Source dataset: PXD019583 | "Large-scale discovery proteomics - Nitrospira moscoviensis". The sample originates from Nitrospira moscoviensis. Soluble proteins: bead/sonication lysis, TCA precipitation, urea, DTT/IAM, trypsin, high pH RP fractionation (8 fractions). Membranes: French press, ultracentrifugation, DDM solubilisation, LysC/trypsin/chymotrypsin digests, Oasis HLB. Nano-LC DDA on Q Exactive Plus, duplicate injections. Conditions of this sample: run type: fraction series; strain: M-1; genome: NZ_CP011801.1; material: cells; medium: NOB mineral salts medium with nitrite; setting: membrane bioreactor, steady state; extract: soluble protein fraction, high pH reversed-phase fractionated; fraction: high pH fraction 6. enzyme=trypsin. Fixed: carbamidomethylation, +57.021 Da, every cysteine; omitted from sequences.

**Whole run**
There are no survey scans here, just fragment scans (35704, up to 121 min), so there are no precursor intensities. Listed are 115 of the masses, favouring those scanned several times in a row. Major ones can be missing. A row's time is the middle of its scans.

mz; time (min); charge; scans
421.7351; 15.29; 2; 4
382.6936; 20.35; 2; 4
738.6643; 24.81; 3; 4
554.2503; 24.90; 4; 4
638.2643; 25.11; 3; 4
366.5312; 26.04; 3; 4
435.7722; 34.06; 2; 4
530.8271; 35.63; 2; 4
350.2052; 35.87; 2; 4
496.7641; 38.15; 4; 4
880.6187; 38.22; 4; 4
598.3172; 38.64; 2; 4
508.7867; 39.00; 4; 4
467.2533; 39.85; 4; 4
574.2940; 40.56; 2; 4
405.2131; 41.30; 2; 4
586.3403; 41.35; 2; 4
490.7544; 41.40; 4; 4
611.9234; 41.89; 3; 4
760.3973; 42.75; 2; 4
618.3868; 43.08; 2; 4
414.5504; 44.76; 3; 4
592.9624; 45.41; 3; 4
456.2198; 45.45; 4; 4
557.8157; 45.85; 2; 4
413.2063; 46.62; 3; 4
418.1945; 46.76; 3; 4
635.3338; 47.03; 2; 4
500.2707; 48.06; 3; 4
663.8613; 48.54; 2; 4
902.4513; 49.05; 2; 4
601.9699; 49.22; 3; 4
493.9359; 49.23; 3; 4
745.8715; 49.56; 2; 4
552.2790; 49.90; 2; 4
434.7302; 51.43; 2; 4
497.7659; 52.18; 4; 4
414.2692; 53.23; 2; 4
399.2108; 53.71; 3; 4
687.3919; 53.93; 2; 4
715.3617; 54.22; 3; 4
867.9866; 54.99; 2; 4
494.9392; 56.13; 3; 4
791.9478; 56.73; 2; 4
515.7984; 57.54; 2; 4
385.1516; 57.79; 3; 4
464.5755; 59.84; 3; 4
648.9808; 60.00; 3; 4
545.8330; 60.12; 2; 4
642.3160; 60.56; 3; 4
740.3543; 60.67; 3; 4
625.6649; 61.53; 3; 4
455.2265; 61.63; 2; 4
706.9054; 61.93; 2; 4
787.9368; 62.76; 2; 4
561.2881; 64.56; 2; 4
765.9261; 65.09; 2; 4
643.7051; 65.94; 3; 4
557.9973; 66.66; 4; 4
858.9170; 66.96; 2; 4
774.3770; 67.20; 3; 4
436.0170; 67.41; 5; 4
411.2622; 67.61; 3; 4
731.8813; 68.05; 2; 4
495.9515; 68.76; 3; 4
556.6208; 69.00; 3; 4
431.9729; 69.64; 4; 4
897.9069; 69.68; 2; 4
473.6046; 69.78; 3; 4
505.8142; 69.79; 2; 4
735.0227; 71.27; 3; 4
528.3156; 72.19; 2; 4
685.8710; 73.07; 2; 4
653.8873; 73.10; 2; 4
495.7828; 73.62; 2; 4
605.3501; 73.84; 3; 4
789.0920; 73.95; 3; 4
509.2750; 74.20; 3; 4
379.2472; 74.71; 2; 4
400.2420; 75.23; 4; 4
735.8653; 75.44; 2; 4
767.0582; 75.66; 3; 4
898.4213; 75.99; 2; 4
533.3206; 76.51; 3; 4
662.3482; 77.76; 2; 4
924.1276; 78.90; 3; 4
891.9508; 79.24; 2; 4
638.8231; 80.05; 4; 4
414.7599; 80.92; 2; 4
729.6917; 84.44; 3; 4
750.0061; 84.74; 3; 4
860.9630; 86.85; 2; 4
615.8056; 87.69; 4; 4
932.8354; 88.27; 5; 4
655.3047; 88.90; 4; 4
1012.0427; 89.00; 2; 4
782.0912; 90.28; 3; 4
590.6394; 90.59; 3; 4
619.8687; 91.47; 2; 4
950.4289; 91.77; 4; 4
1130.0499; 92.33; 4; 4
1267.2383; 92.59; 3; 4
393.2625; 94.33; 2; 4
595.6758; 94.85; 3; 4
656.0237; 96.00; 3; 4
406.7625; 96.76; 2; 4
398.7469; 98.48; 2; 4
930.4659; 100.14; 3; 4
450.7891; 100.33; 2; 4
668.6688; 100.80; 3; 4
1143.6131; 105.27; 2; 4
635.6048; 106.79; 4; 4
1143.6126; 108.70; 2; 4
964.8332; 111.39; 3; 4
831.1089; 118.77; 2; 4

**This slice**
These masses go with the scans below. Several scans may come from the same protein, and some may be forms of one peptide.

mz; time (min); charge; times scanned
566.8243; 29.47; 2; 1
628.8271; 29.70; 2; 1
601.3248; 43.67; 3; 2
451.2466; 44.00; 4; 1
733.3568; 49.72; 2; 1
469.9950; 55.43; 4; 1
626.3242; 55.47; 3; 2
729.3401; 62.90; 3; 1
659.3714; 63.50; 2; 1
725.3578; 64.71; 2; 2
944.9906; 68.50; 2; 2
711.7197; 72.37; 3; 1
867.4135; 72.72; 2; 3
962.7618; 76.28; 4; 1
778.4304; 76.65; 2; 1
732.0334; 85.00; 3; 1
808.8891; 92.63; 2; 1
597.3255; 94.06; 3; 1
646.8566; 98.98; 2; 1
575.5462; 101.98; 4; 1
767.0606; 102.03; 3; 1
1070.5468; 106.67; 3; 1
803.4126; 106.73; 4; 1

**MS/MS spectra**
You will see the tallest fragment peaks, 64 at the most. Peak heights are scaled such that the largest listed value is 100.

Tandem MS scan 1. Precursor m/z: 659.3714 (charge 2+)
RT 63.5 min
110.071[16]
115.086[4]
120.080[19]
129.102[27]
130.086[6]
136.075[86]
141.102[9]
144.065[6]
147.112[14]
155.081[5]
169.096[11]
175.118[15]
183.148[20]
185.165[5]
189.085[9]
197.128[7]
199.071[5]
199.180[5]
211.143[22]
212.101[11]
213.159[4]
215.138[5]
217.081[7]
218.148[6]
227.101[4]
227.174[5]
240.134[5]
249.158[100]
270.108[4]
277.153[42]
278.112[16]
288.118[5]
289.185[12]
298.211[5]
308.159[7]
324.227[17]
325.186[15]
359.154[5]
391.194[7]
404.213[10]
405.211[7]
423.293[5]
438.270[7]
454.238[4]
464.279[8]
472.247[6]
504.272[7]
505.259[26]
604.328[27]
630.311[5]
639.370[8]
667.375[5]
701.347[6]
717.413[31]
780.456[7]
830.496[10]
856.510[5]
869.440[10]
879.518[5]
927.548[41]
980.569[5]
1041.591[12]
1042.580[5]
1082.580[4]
Possible sequences:
1. LYNPLLVTDAAK	almost certain, 99%
Protein: Glutamine--tRNA ligase (glnS, A0A0K2GIC4)
Assignments: 129.102: y1-H2O | 130.086: y1-NH3 | 136.075: immonium Y | 147.112: y1 | 183.148: internal PL-CO | 185.165: internal LV-CO | 189.085: internal TD-CO | 199.071: internal TD-H2O | 199.180: internal LL-CO | 211.143: internal PL | 212.101: internal NP | 213.159: internal LV | 217.081: internal TD | 218.148: y2 | 227.174: internal LL | 249.158: a2 | 270.108: internal TDA-H2O | 277.153: b2 | 278.112: internal YN | 288.118: internal TDA | 289.185: y3 | 324.227: internal PLL | 325.186: internal NPL | 359.154: internal TDAA | 391.194: b3 | 404.213: y4 | 423.293: internal PLLV | 438.270: internal NPLL | 464.279: y9++ | 505.259: y5 | 604.328: y6 | 639.370: internal PLLVTD | 717.413: y7 | 830.496: y8 | 927.548: y9 | 1041.591: y10 | 1082.580: b10-H2O

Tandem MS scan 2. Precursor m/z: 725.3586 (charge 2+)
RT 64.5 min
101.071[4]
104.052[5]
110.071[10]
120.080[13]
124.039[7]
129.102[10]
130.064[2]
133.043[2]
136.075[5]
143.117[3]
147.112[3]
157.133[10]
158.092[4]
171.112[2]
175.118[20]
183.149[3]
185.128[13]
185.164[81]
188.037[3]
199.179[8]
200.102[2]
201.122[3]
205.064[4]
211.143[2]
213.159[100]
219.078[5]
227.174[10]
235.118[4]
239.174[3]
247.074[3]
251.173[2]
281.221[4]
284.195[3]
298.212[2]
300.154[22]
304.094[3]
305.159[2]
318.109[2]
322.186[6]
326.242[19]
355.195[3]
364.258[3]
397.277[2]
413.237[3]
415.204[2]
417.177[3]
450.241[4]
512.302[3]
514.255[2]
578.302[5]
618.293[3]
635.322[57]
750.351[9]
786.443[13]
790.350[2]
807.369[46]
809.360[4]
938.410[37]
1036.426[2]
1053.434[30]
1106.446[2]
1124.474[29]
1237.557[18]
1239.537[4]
Possible sequences:
1. VLLADMGDGGAQFR	almost certain, 99%
Protein: STAS domain-containing protein (NITMOv2_0023, A0A0K2G7B0)
Assignments: 101.071: immonium Q | 104.052: immonium M | 120.080: immonium F | 157.133: internal LA-CO | 158.092: y1-NH3 | 175.118: y1 | 185.128: internal LA | 185.164: a2 | 199.179: internal LL-CO | 200.102: internal AQ | 213.159: b2 | 219.078: internal DM-CO | 227.174: internal LL | 247.074: internal DM | 298.212: internal LLA | 300.154: internal LAD | 304.094: internal DMG | 305.159: y2-NH3 | 318.109: internal ADM | 322.186: y2 | 326.242: b3 | 397.277: b4 | 413.237: internal LLAD | 450.241: y3 | 512.302: b5 | 578.302: y5 | 618.293: y6-NH3 | 635.322: y6 | 750.351: y7 | 790.350: y8-NH3 | 807.369: y8 | 938.410: y9 | 1053.434: y10 | 1124.474: y11 | 1237.557: y12

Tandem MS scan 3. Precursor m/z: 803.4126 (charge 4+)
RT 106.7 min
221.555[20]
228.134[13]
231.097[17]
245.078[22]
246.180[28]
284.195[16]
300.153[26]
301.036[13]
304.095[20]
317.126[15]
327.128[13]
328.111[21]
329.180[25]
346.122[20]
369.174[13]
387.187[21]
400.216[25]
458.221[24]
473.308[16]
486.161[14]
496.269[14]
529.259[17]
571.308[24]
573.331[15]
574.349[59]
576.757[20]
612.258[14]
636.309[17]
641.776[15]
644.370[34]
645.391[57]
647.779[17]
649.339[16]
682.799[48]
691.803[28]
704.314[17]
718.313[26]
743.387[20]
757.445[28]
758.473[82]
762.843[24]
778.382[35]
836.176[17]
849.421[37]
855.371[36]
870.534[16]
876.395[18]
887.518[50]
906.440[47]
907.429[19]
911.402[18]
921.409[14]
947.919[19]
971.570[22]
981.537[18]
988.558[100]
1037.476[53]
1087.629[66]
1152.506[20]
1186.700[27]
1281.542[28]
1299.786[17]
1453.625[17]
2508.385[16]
Possible sequences:
1. AAANLAHEAGMDETAASDLALVVTELATNLVK as its M+1 isotope	almost certain, 99%
Protein: Putative anti-sigma regulatory factor, serine/threonine protein kinase (NITMOv2_2684, A0A0K2GDR4)
Assignments: 228.134: internal NL | 231.097: internal ET | 245.078: internal DE | 246.180: y2 | 284.195: internal ALV | 300.153: internal DLA | 304.095: internal GMD | 328.111: internal DET-H2O | 329.180: internal TNL | 346.122: internal DET | 387.187: internal ASDL | 400.216: internal LATN | 473.308: y4 | 574.349: y5 | 576.757: b12++ | 645.391: y6 | 649.339: b7 | 682.799: b14-H2O++ | 691.803: b14++ | 718.313: b15-H2O++ | 758.473: y7 | 762.843: b16++ | 778.382: b8 | 849.421: b9 | 887.518: y8 | 906.440: b10 | 911.402: b19-H2O++ | 988.558: y9 | 1037.476: b11 | 1087.629: y10 | 1152.506: b12 | 1186.700: y11 | 1281.542: b13 | 1299.786: y12 | 1453.625: b15

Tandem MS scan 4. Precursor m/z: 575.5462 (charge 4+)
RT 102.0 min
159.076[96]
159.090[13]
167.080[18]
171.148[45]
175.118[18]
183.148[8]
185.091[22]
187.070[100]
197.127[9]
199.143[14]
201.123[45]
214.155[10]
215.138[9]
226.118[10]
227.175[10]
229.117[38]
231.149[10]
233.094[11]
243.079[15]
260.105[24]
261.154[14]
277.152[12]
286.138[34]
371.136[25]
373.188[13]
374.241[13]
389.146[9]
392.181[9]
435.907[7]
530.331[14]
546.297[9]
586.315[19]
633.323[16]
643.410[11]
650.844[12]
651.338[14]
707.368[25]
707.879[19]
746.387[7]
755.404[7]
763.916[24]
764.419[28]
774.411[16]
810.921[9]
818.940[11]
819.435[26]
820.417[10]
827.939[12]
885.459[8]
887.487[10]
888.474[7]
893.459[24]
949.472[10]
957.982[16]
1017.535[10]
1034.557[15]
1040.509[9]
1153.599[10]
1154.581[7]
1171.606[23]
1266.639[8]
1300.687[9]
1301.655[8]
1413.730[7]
Possible sequences:
1. DAVVEMQLLEHFIREDLNK	almost certain, 99%
Protein: Glutamine--tRNA ligase (glnS, A0A0K2GIC4)
Assignments: 159.076: a2 | 171.148: internal VV-CO | 187.070: b2 | 199.143: internal VV | 201.123: internal VE-CO | 227.175: internal LL | 229.117: internal VE | 260.105: internal MQ | 261.154: y2 | 286.138: b3 | 371.136: internal EMQ-H2O | 373.188: internal MQL | 374.241: y3 | 389.146: internal EMQ | 546.297: internal FIRE | 586.315: y9++ | 633.323: b11++ | 650.844: y10++ | 707.368: y11++ | 755.404: y12-NH3++ | 763.916: y12++ | 764.419: y12++ M+1 | 774.411: y6 | 818.940: y13-H2O++ | 819.435: y13-NH3++ | 827.939: y13++ | 887.487: y7 | 893.459: y14++ | 949.472: y15-NH3++ | 957.982: y15++ | 1017.535: y8-NH3 | 1034.557: y8 | 1153.599: y9-H2O | 1154.581: y9-NH3 | 1171.606: y9 | 1300.687: y10 | 1413.730: y11

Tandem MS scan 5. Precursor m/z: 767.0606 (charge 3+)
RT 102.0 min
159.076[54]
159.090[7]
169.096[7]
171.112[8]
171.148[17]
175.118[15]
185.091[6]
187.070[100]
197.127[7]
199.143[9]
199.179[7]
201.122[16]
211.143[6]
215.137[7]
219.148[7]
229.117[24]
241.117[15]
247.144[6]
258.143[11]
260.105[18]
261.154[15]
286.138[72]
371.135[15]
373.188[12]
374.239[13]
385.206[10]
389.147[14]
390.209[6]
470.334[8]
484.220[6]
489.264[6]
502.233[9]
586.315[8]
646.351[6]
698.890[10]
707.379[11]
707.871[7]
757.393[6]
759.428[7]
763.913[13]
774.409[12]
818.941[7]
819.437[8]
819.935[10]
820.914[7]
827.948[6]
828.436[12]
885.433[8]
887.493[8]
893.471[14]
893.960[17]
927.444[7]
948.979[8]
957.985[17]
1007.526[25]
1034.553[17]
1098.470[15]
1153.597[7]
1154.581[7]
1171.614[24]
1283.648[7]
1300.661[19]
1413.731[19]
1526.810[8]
Same neutral mass as scan 4, in a different charge state and at about the same time. The peaks in common include that scan's y9++, y10, y11, y11++, y12++, y13++, y14++ and y15++.
Possible sequences:
1. DAVVEMQLLEHFIREDLNK	almost certain, 99%
Protein: Glutamine--tRNA ligase (glnS, A0A0K2GIC4)
Assignments: 159.076: a2 | 171.112: internal AV | 171.148: internal VV-CO | 187.070: b2 | 199.143: internal VV | 201.122: internal VE-CO | 229.117: internal VE | 258.143: a3 | 260.105: internal MQ | 261.154: y2 | 286.138: b3 | 371.135: internal EMQ-H2O | 373.188: internal MQL | 374.239: y3 | 385.206: b4 | 389.147: internal EMQ | 489.264: y4 | 502.233: internal EMQL | 586.315: y9++ | 707.379: y11++ | 757.393: y6-NH3 | 763.913: y12++ | 774.409: y6 | 818.941: y13-H2O++ | 819.437: y13-NH3++ | 819.935: y13-NH3++ M+1 | 827.948: y13++ | 887.493: y7 | 893.471: y14++ | 948.979: y15-H2O++ | 957.985: y15++ | 1007.526: y16++ | 1034.553: y8 | 1153.597: y9-H2O | 1154.581: y9-NH3 | 1171.614: y9 | 1283.648: y10-NH3 | 1300.661: y10 | 1413.731: y11 | 1526.810: y12

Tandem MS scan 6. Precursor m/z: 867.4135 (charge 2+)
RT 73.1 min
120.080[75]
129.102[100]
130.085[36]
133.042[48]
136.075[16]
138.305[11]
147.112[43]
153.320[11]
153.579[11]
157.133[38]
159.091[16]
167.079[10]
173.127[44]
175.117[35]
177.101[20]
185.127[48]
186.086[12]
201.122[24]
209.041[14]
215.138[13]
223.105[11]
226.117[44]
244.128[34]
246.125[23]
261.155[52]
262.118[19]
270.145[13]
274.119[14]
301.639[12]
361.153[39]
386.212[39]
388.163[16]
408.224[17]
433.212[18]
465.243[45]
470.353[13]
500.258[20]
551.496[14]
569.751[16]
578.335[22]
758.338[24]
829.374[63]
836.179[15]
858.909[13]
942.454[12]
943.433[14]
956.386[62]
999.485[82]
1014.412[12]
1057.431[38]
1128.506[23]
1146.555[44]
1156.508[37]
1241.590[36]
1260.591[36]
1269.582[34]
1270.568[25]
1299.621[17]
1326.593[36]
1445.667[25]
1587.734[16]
Possible sequences:
1. SICLNFGIAEENPGGR	almost certain, 99%
Protein: Glutamine--tRNA ligase (glnS, A0A0K2GIC4)
Assignments: 120.080: immonium F | 133.042: immonium C(cam) | 173.127: a2 | 175.117: y1 | 201.122: b2 | 361.153: b3 | 386.212: y4 | 388.163: internal CLN | 500.258: y5 | 758.338: y7 | 829.374: y8 | 858.909: precursor-NH3++ | 942.454: y9 | 999.485: y10 | 1146.555: y11 | 1260.591: y12 | 1445.667: b13
Apparently also in the isolation window: RFEMYNDTVLGFNK, charge 2, m/z 867.41; its peaks: 147.112: y1 | 261.155: y2 | 408.224: y3 | 465.243: y4 | 956.386: b7 | 1057.431: b8 | 1156.508: b9 | 1269.582: b10

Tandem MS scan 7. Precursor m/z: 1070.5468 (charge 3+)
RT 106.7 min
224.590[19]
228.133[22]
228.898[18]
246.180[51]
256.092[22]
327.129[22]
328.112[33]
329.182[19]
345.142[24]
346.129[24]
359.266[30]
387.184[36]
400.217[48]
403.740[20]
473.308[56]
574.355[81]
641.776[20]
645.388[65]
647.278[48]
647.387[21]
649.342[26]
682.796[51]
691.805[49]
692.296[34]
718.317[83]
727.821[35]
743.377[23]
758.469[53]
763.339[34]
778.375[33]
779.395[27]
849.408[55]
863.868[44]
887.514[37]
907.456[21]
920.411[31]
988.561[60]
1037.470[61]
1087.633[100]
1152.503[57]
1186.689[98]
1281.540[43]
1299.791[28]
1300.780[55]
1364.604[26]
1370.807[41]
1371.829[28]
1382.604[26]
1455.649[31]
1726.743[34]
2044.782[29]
Possible sequences:
1. AAANLAHEAGMDETAASDLALVVTELATNLVK	almost certain, 99%
Protein: Putative anti-sigma regulatory factor, serine/threonine protein kinase (NITMOv2_2684, A0A0K2GDR4)
Assignments: 228.133: internal NL | 246.180: y2 | 329.182: internal TNL | 359.266: y3 | 387.184: internal ASDL | 400.217: internal LATN | 473.308: y4 | 574.355: y5 | 645.388: y6 | 649.342: b7 | 682.796: b14-H2O++ | 691.805: b14++ | 718.317: b15-H2O++ | 758.469: y7 | 778.375: b8 | 849.408: b9 | 863.868: b18++ | 887.514: y8 | 920.411: b19++ | 988.561: y9 | 1037.470: b11 | 1087.633: y10 | 1152.503: b12 | 1186.689: y11 | 1281.540: b13 | 1299.791: y12 | 1364.604: b14-H2O | 1370.807: y13 | 1382.604: b14 | 1726.743: b18

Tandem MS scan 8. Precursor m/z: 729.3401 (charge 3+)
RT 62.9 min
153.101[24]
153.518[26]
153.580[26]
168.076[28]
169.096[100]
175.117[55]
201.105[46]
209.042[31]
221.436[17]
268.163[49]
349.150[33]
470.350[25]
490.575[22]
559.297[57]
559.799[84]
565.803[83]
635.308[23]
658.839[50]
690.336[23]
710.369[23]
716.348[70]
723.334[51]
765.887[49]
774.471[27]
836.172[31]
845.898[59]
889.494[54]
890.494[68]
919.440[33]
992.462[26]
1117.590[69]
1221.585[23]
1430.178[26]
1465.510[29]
Possible sequences:
1. QGYFCVDADSTPGRPVFNR	highly likely, 90%
Protein: Glutamine--tRNA ligase (glnS, A0A0K2GIC4)
Assignments: 168.076: b2-H2O | 175.117: y1 | 349.150: b3 | 565.803: y10++ | 658.839: y12++ | 716.348: y13++ | 723.334: precursor-H2O+++ | 765.887: y14++ | 845.898: y15++ | 919.440: y16++ | 992.462: y17-NH3++

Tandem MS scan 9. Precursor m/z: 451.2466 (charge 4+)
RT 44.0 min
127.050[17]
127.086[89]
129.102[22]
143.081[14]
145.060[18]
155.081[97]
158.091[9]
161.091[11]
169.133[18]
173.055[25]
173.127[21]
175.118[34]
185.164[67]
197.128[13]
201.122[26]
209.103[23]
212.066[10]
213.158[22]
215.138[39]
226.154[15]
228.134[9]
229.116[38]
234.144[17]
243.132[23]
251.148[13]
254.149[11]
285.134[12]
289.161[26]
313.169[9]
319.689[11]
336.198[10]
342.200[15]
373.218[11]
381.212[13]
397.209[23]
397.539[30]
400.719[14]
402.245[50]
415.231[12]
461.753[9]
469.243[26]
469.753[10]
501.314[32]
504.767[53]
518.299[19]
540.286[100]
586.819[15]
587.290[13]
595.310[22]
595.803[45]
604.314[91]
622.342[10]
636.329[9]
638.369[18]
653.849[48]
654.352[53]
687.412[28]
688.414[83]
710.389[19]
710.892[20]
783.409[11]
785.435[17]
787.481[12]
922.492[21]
Possible sequences:
1. GPVELVQAAHEAARPTR	almost certain, 99%
Protein: Putative anti-sigma regulatory factor, serine/threonine protein kinase (NITMOv2_2684, A0A0K2GDR4)
Assignments: 127.086: a2 | 143.081: internal AA | 155.081: b2 | 158.091: y1-NH3 | 169.133: internal PV-CO | 175.118: y1 | 185.164: internal LV-CO | 197.128: internal PV | 201.122: internal VE-CO | 209.103: internal AH | 213.158: internal LV | 215.138: internal EL-CO | 226.154: a3 | 228.134: internal VQ | 229.116: internal VE | 243.132: internal EL | 254.149: b3 | 313.169: y8+++ | 336.198: y6++ | 342.200: internal VEL | 373.218: y3 | 400.719: y7++ | 469.243: y8++ | 504.767: y9++ | 540.286: y10++ | 595.310: y11-H2O++ | 595.803: y11-NH3++ | 604.314: y11++ | 653.849: y12++ | 654.352: y12++ M+1 | 710.389: y13++ | 710.892: y13++ M+1 | 783.409: y7-NH3
Apparently also in the isolation window: DGGQTVAHLHFHVLGGR, charge 4, m/z 450.98; its peaks: 173.055: b2 | 289.161: y3 | 402.245: y4 | 501.314: y5 | 638.369: y6 | 785.435: y7 | 922.492: y8

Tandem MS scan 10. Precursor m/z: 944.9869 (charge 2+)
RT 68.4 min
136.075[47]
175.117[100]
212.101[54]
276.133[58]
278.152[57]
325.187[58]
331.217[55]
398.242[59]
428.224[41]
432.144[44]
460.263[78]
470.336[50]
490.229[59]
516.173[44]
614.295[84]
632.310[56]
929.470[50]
Possible sequences:
1. FAGVGNIAAQVLN[Deamidated]GDERR as its M+1 isotope	more likely than not, 65%
Protein: Putative anti-sigma regulatory factor, serine/threonine protein kinase (NITMOv2_2684, A0A0K2GDR4), if the peptide is right
Assignments: 175.117: y1 | 276.133: b3 | 331.217: y2 | 460.263: y3 | 614.295: y5-H2O | 632.310: y5 | 929.470: b10

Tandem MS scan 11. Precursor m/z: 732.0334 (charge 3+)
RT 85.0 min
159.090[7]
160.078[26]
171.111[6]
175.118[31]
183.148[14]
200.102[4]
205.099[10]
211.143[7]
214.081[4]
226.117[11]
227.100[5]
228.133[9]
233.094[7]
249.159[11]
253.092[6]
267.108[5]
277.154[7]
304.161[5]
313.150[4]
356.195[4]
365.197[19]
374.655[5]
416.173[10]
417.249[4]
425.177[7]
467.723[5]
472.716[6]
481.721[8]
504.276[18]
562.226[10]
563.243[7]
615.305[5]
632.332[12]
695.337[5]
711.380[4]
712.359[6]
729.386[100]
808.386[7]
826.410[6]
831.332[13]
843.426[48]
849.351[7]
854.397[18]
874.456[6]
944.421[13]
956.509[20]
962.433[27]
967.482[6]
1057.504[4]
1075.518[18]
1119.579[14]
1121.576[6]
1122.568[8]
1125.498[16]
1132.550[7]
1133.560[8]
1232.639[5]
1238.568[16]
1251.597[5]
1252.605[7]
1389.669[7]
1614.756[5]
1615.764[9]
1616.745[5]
Possible sequences:
1. IPPDHDWTLYLNPQSLER	almost certain, 99%
Protein: Glutamine--tRNA ligase (glnS, A0A0K2GIC4)
Assignments: 159.090: immonium W | 175.118: y1 | 183.148: a2 | 211.143: b2 | 226.117: internal PQ | 228.133: internal LN | 249.159: internal LY-CO | 253.092: internal DH | 277.154: internal LY | 304.161: y2 | 313.150: internal PQS | 356.195: y6-H2O++ | 365.197: y6++ | 417.249: y3 | 472.716: b8-H2O++ | 481.721: b8++ | 504.276: y4 | 562.226: internal PPDHD | 615.305: y5-NH3 | 632.332: y5 | 711.380: y6-H2O | 712.359: y6-NH3 | 729.386: y6 | 826.410: y7-NH3 | 843.426: y7 | 944.421: b8-H2O | 956.509: y8 | 962.433: b8 | 1057.504: b9-H2O | 1075.518: b9 | 1119.579: y9 | 1238.568: b10

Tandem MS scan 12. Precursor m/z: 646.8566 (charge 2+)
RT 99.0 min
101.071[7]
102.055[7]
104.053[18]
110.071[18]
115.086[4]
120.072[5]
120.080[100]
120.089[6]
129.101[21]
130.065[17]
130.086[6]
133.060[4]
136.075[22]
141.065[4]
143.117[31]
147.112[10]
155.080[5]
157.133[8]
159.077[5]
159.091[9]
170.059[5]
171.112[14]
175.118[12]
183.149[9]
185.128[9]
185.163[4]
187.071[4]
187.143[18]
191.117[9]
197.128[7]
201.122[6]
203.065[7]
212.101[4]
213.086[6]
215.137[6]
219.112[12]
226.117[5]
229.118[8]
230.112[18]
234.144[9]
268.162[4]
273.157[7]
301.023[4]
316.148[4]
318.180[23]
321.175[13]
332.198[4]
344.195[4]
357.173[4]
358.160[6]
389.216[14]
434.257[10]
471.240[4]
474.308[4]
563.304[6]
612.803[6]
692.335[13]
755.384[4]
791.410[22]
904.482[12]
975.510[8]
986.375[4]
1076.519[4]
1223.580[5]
Possible sequences:
1. GIFAIVEELSSK	almost certain, 99%
Protein: General secretion pathway protein C (NITMOv2_2104, A0A0K2GC34)
Assignments: 102.055: immonium E | 120.080: immonium F | 129.101: y1-H2O | 130.086: y1-NH3 | 143.117: a2 | 147.112: y1 | 157.133: internal AI-CO | 171.112: b2 | 185.128: internal AI | 191.117: internal FA-CO | 201.122: internal LS | 219.112: internal FA | 229.118: internal VE | 234.144: y2 | 318.180: b3 | 321.175: y3 | 358.160: internal VEE | 389.216: b4 | 434.257: y4 | 471.240: internal IVEE | 563.304: y5 | 791.410: y7

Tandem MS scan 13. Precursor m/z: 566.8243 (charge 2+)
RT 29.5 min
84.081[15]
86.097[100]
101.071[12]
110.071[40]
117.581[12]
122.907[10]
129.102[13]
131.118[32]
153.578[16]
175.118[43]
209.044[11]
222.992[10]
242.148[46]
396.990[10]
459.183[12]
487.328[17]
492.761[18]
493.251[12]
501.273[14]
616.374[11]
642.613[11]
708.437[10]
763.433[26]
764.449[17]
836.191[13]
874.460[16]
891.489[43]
Possible sequences:
1. LQQFEALKR	almost certain, 99%
Protein: 3-deoxy-manno-octulosonate cytidylyltransferase (kdsB, A0A0K2GFS3)
Assignments: 84.081: immonium K-NH3 | 86.097: immonium L/I | 101.071: immonium Q | 175.118: y1 | 242.148: b2 | 487.328: y4 | 501.273: y8-H2O++ | 616.374: y5 | 763.433: y6 | 874.460: y7-NH3 | 891.489: y7

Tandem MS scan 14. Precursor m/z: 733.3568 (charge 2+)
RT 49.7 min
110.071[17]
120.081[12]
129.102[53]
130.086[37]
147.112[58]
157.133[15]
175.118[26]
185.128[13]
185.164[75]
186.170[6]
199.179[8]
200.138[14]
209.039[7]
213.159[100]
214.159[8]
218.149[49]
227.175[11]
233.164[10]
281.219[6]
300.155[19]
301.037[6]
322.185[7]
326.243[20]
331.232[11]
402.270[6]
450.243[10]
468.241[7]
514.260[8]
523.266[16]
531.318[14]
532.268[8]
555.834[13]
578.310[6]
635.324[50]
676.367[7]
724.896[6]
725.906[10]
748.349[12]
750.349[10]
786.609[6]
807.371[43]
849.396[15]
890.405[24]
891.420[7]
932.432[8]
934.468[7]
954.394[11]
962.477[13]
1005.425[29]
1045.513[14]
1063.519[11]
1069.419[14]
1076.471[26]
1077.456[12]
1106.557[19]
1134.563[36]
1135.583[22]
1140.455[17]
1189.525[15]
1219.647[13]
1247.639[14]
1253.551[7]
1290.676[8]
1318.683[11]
Relative to scan 2, the neutral mass is about 16.00 Da heavier. Shared peaks include scan 2's b3, y1, y2, y3, y5, y6, y7 and y8. Moved by the same mass: that scan's y9 to 954.394, y10 to 1069.419, y11 to 1140.455, y12 to 1253.551.
Possible sequences:
1. VLLADM[Oxidation]GDGGAQFR	almost certain, 99%
Protein: STAS domain-containing protein (NITMOv2_0023, A0A0K2G7B0)
Assignments: 120.081: immonium F | 175.118: y1 | 185.164: a2 | 186.170: a2 M+1 | 213.159: b2 | 300.155: internal LAD | 322.185: y2 | 326.243: b3 | 450.243: y3 | 578.310: y5 | 635.324: y6 | 750.349: y7 | 807.371: y8 | 890.405: y9-CH4SO | 954.394: y9 | 1069.419: y10 | 1076.471: y11-CH4SO | 1140.455: y11 | 1253.551: y12

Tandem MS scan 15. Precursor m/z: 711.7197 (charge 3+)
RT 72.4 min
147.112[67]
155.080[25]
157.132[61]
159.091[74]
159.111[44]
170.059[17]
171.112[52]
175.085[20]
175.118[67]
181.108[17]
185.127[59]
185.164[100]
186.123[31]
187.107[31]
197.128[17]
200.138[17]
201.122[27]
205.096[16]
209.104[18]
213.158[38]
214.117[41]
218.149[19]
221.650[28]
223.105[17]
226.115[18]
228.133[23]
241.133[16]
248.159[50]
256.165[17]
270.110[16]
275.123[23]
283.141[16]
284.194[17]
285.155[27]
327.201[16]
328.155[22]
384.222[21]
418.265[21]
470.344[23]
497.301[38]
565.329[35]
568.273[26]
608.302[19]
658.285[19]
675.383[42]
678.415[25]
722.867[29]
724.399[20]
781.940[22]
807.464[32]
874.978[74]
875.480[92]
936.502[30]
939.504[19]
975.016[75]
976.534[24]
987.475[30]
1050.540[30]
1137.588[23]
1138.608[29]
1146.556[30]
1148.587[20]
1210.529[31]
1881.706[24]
Possible sequences:
1. LAAEWNVAIGDRIPVQAGPR	highly likely, 90%
Protein: Putative ABC transporter, permease component (NITMOv2_0969, A0A0K2G8X3)
Assignments: 157.132: a2 | 159.091: immonium W | 175.118: y1 | 185.127: b2 | 226.115: internal AGP | 256.165: b3 | 285.155: internal NVA | 497.301: y9++ | 675.383: y13++ | 724.399: y7 | 781.940: y15++ | 874.978: y16++ | 875.480: y16++ M+1 | 939.504: y17++ | 975.016: y18++
Apparently also in the isolation window: LGLSNEELFAVTK, charge 2, m/z 710.88; its peaks: 147.112: y1 | 171.112: b2 | 248.159: y2 | 284.194: b3 | 418.265: y4 | 565.329: y5 | 678.415: y6 | 936.502: y8 | 1050.540: y9

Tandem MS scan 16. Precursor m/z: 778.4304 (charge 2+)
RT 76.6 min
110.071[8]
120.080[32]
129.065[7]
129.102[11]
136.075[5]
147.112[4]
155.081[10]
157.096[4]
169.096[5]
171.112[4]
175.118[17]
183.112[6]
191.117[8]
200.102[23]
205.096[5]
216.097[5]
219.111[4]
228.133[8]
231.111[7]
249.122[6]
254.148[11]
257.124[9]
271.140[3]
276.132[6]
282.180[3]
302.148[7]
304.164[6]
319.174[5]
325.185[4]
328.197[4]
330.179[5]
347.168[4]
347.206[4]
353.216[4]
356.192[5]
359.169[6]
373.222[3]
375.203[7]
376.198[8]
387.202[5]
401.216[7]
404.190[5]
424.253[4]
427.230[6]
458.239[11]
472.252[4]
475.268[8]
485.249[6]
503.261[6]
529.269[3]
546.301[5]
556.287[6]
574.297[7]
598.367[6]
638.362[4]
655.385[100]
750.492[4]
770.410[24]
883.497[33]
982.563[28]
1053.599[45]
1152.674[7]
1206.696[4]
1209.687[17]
Possible sequences:
1. GAAFGVAVLDGPAGVVR	almost certain, 99%
Protein: Putative anti-sigma regulatory factor, serine/threonine protein kinase (NITMOv2_2684, A0A0K2GDR4)
Assignments: 120.080: immonium F | 129.065: b2 | 129.102: internal GV-CO | 155.081: internal GP | 157.096: internal GV | 169.096: internal PA | 171.112: internal VA | 175.118: y1 | 191.117: internal AF-CO | 200.102: b3 | 205.096: internal FG | 219.111: internal AF | 228.133: internal GVA | 276.132: internal AFG | 304.164: internal FGV | 319.174: a4 | 325.185: internal PAGV | 347.168: b4 | 375.203: internal AFGV | 376.198: a5 | 404.190: b5 | 424.253: internal PAGVV | 485.249: b6-H2O | 503.261: b6 | 546.301: a7 | 556.287: b7-H2O | 574.297: b7 | 598.367: y6 | 638.362: y7-NH3 | 655.385: y7 | 770.410: y8 | 883.497: y9 | 982.563: y10 | 1053.599: y11 | 1152.674: y12 | 1209.687: y13

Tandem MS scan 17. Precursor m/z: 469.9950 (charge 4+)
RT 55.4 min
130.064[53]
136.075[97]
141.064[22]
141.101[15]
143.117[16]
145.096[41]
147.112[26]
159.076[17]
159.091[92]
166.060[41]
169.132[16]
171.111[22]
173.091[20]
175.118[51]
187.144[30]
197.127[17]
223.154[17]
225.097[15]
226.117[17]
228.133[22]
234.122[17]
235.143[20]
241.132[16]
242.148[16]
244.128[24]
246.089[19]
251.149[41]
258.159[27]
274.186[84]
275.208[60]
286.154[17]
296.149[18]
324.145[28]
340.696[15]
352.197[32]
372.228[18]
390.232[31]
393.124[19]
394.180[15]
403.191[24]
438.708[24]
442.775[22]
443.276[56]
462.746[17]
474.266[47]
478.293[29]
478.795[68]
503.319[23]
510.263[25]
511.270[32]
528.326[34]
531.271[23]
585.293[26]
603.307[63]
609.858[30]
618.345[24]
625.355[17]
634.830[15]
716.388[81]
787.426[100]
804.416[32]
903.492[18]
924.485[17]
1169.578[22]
Possible sequences:
1. ATIHWVSASHAIEAEVR	almost certain, 99%
Protein: Glutamine--tRNA ligase (glnS, A0A0K2GIC4)
Assignments: 145.096: a2 | 159.091: immonium W | 173.091: b2 | 175.118: y1 | 274.186: y2 | 352.197: internal TIH | 462.746: y8++ | 474.266: y4 | 531.271: y14+++ | 585.293: y11++ | 603.307: y5 | 634.830: y12++ | 716.388: y6 | 787.426: y7 | 924.485: y8 | 1169.578: y11

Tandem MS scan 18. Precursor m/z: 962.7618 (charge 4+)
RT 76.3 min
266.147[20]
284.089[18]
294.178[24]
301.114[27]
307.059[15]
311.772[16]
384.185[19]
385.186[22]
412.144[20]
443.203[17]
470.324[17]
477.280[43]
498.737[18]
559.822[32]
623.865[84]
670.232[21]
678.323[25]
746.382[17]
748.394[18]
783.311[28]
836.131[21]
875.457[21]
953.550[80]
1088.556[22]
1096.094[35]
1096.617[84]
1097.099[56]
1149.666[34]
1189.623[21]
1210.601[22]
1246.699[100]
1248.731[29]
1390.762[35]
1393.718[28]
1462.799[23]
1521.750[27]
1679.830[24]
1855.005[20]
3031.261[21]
Possible sequences:
1. QGDQEELLTLAVTEKPPAPAGPAAAGSPPVPAQGSPLRK as its M+2 isotope	about even, 60%
Protein: General secretion pathway protein C (NITMOv2_2104, A0A0K2GC34), if the peptide is right
Assignments: 266.147: internal PPA | 284.089: b3-NH3 | 294.178: internal PPV | 301.114: b3 | 412.144: b4-NH3 | 477.280: y9++ | 623.865: y12++ | 670.232: b6-NH3 | 783.311: b7-NH3 | 953.550: y9 | 1096.094: y24++ | 1149.666: y11 | 1390.762: y14

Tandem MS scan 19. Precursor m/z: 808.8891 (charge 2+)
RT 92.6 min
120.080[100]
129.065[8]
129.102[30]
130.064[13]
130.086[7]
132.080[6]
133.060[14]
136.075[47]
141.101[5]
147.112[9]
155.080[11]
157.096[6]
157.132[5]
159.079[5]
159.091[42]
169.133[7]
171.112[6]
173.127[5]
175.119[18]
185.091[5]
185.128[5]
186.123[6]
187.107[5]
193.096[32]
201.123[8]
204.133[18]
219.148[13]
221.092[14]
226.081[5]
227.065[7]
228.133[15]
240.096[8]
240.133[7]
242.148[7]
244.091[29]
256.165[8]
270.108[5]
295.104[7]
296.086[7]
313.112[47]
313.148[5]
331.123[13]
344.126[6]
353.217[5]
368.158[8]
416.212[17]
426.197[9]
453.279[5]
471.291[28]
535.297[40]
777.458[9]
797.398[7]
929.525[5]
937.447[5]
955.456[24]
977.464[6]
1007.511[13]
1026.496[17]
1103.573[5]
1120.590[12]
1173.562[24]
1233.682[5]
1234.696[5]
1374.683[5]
Possible sequences:
1. DQSIFAGTFDGGVFR	almost certain, 99%
Protein: Photosynthesis system II assembly factor Ycf48/Hcf136-like domain-containing protein (NITMOv2_1472, A0A0K2GAL8)
Assignments: 120.080: immonium F | 175.119: y1 | 226.081: b2-H2O | 227.065: b2-NH3 | 244.091: b2 | 313.112: b3-H2O | 331.123: b3 | 426.197: b4-H2O | 535.297: y5 | 797.398: y7 | 937.447: y9-H2O | 955.456: y9 | 1026.496: y10 | 1173.562: y11

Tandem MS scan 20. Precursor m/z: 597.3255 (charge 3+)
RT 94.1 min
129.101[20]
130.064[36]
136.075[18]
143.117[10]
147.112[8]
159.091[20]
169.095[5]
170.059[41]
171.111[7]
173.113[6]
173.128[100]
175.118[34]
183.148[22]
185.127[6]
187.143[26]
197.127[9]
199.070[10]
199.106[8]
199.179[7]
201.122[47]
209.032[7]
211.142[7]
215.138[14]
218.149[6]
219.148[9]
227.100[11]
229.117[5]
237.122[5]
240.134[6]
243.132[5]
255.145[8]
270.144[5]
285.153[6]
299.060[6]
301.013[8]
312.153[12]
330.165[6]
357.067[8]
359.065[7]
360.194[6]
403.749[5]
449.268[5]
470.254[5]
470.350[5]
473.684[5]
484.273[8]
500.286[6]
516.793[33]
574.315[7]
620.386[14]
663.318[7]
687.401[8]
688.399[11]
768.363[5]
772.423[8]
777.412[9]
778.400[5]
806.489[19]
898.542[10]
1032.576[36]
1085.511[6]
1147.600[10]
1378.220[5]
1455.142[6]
Possible sequences:
1. SLESLLDPESVFLGKR	almost certain, 99%
Protein: Putative ABC transporter, permease component (NITMOv2_0969, A0A0K2G8X3)
Assignments: 173.128: a2 | 175.118: y1 | 201.122: b2 | 312.153: b3-H2O | 330.165: b3 | 403.749: y7++ | 516.793: y9++ | 574.315: y10++ | 620.386: y5 | 687.401: y12++ | 806.489: y7 | 1032.576: y9 | 1147.600: y10

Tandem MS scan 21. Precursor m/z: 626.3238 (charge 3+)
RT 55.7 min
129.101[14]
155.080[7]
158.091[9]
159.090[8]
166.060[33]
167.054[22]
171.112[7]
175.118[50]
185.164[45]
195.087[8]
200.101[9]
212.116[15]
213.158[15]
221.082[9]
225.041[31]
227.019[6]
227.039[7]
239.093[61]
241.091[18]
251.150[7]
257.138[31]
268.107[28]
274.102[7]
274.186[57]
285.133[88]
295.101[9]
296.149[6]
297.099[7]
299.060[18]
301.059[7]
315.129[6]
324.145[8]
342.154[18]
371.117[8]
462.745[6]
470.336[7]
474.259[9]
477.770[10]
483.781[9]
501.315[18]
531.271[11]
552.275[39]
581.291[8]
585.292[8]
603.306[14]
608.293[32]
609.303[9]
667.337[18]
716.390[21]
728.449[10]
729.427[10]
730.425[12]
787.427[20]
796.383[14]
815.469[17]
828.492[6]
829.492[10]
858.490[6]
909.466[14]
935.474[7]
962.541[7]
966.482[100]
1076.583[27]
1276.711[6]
The same neutral mass as scan 17, at another charge and at about the same time. Shared peaks include that scan's y2, y4, y5, y6, y7, y8++, y11++ and y14+++.
Possible sequences:
1. ATIHWVSASHAIEAEVR	almost certain, 99%
Protein: Glutamine--tRNA ligase (glnS, A0A0K2GIC4)
Assignments: 155.080: b2-H2O | 158.091: y1-NH3 | 159.090: immonium W | 175.118: y1 | 274.186: y2 | 462.745: y8++ | 474.259: y4 | 531.271: y14+++ | 581.291: b11++ | 585.292: y11++ | 603.306: y5 | 716.390: y6 | 787.427: y7 | 935.474: b9-H2O
Apparently also in the isolation window: IVAQDASLGGFSGGLPTKR, charge 3, m/z 625.34; its peaks: 213.158: b2 | 501.315: y4 | 815.469: y8 | 962.541: y9 | 1076.583: y11

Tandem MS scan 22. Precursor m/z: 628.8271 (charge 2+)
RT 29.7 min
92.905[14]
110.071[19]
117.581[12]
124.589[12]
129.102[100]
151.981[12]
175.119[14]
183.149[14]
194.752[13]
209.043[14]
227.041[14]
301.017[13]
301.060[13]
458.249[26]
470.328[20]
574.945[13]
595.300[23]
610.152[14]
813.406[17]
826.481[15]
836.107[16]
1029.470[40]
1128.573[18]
Possible sequences:
1. KVSEFAHPWR	almost certain, 99%
Protein: Putative anti-sigma regulatory factor, serine/threonine protein kinase (NITMOv2_2684, A0A0K2GDR4)
Assignments: 110.071: immonium H | 175.119: y1 | 458.249: y3 | 595.300: y4 | 813.406: y6 | 1029.470: y8 | 1128.573: y9

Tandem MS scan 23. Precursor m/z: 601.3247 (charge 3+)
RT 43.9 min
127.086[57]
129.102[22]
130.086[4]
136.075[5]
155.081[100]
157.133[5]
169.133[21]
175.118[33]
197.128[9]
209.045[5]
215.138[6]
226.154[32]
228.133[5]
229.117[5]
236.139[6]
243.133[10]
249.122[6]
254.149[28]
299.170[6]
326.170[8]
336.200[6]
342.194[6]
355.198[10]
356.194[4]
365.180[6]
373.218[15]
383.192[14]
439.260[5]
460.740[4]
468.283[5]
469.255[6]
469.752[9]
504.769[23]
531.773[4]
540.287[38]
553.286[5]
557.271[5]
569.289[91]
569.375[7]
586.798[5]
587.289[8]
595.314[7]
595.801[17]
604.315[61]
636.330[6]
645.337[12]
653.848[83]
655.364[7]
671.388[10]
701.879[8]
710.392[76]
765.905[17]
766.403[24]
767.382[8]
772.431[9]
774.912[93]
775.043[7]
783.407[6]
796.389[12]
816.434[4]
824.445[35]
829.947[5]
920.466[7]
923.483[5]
Same neutral mass as scan 9, in a different charge state and at about the same time. The peaks in common include scan 9's y1, y3, y6++, y9++, y10++, y11++, y12++ and y13++.
Possible sequences:
1. GPVELVQAAHEAARPTR	almost certain, 99%
Protein: Putative anti-sigma regulatory factor, serine/threonine protein kinase (NITMOv2_2684, A0A0K2GDR4)
Assignments: 127.086: a2 | 155.081: b2 | 169.133: internal PV-CO | 175.118: y1 | 197.128: internal PV | 215.138: internal EL-CO | 226.154: a3 | 228.133: internal VQ | 229.117: internal VE | 236.139: b3-H2O | 243.133: internal EL | 254.149: b3 | 299.170: internal VQA | 326.170: internal PVE | 336.200: y6++ | 355.198: a4 | 356.194: y3-NH3 | 365.180: b4-H2O | 373.218: y3 | 383.192: b4 | 460.740: y8-NH3++ | 504.769: y9++ | 531.773: y10-NH3++ | 540.287: y10++ | 595.801: y11-NH3++ | 604.315: y11++ | 645.337: y12-NH3++ | 653.848: y12++ | 671.388: y6 | 701.879: y13-NH3++ | 710.392: y13++ | 765.905: y14-H2O++ | 766.403: y14-NH3++ | 774.912: y14++ | 783.407: y7-NH3 | 824.445: y15++ | 920.466: y8-NH3

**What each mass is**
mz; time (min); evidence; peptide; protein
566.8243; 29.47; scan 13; LQQFEALKR; kdsB
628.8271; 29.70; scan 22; KVSEFAHPWR; Putative anti-sigma regulatory factor, serine/threonine protein kinase (A0A0K2GDR4)
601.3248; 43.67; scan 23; GPVELVQAAHEAARPTR; Putative anti-sigma regulatory factor, serine/threonine protein kinase (A0A0K2GDR4)
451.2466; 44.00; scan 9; GPVELVQAAHEAARPTR; Putative anti-sigma regulatory factor, serine/threonine protein kinase (A0A0K2GDR4)
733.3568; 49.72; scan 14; VLLADM[Oxidation]GDGGAQFR; STAS domain-containing protein (A0A0K2G7B0)
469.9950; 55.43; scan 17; ATIHWVSASHAIEAEVR; glnS
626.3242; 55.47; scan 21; ATIHWVSASHAIEAEVR; glnS
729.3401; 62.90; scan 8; QGYFCVDADSTPGRPVFNR; glnS
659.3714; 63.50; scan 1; LYNPLLVTDAAK; glnS
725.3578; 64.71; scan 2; VLLADMGDGGAQFR; STAS domain-containing protein (A0A0K2G7B0)
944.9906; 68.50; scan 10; FAGVGNIAAQVLN[Deamidated]GDERR as its M+1 isotope (uncertain); Putative anti-sigma regulatory factor, serine/threonine protein kinase (A0A0K2GDR4), if the peptide is right
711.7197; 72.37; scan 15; LAAEWNVAIGDRIPVQAGPR; Putative ABC transporter, permease component (A0A0K2G8X3)
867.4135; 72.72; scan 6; SICLNFGIAEENPGGR; glnS
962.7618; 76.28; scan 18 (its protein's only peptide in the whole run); QGDQEELLTLAVTEKPPAPAGPAAAGSPPVPAQGSPLRK as its M+2 isotope (uncertain); General secretion pathway protein C (A0A0K2GC34), if the peptide is right (rests on one peptide)
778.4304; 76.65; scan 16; GAAFGVAVLDGPAGVVR; Putative anti-sigma regulatory factor, serine/threonine protein kinase (A0A0K2GDR4)
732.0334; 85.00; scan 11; IPPDHDWTLYLNPQSLER; glnS
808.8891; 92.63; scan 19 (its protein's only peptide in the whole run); DQSIFAGTFDGGVFR; Photosynthesis system II assembly factor Ycf48/Hcf136-like domain-containing protein (A0A0K2GAL8) (rests on one peptide)
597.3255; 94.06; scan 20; SLESLLDPESVFLGKR; Putative ABC transporter, permease component (A0A0K2G8X3)
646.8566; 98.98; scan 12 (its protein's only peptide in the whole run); GIFAIVEELSSK; General secretion pathway protein C (A0A0K2GC34) (rests on one peptide)
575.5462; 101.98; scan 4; DAVVEMQLLEHFIREDLNK; glnS
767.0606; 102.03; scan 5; DAVVEMQLLEHFIREDLNK; glnS
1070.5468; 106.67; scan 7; AAANLAHEAGMDETAASDLALVVTELATNLVK; Putative anti-sigma regulatory factor, serine/threonine protein kinase (A0A0K2GDR4)
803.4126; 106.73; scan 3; AAANLAHEAGMDETAASDLALVVTELATNLVK as its M+1 isotope; Putative anti-sigma regulatory factor, serine/threonine protein kinase (A0A0K2GDR4)

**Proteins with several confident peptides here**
- Scans 1, 4, 5, 6, 8, 11, 17 and 21: 6 peptides of Glutamine--tRNA ligase (glnS, A0A0K2GIC4). These scans cover residues 49-64, 323-341, 460-506 and 530-548 of its 566 residues.
- Scans 3, 7, 9, 16, 22 and 23: 4 peptides of Putative anti-sigma regulatory factor, serine/threonine protein kinase (NITMOv2_2684, A0A0K2GDR4). These scans cover residues 20-51, 203-236 and 269-278 of its 334 residues. Scan 10 may belong here too.
- Scans 15 and 20: 2 peptides of Putative ABC transporter, permease component (NITMOv2_0969, A0A0K2G8X3). These scans cover residues 135-170 of its 870 residues.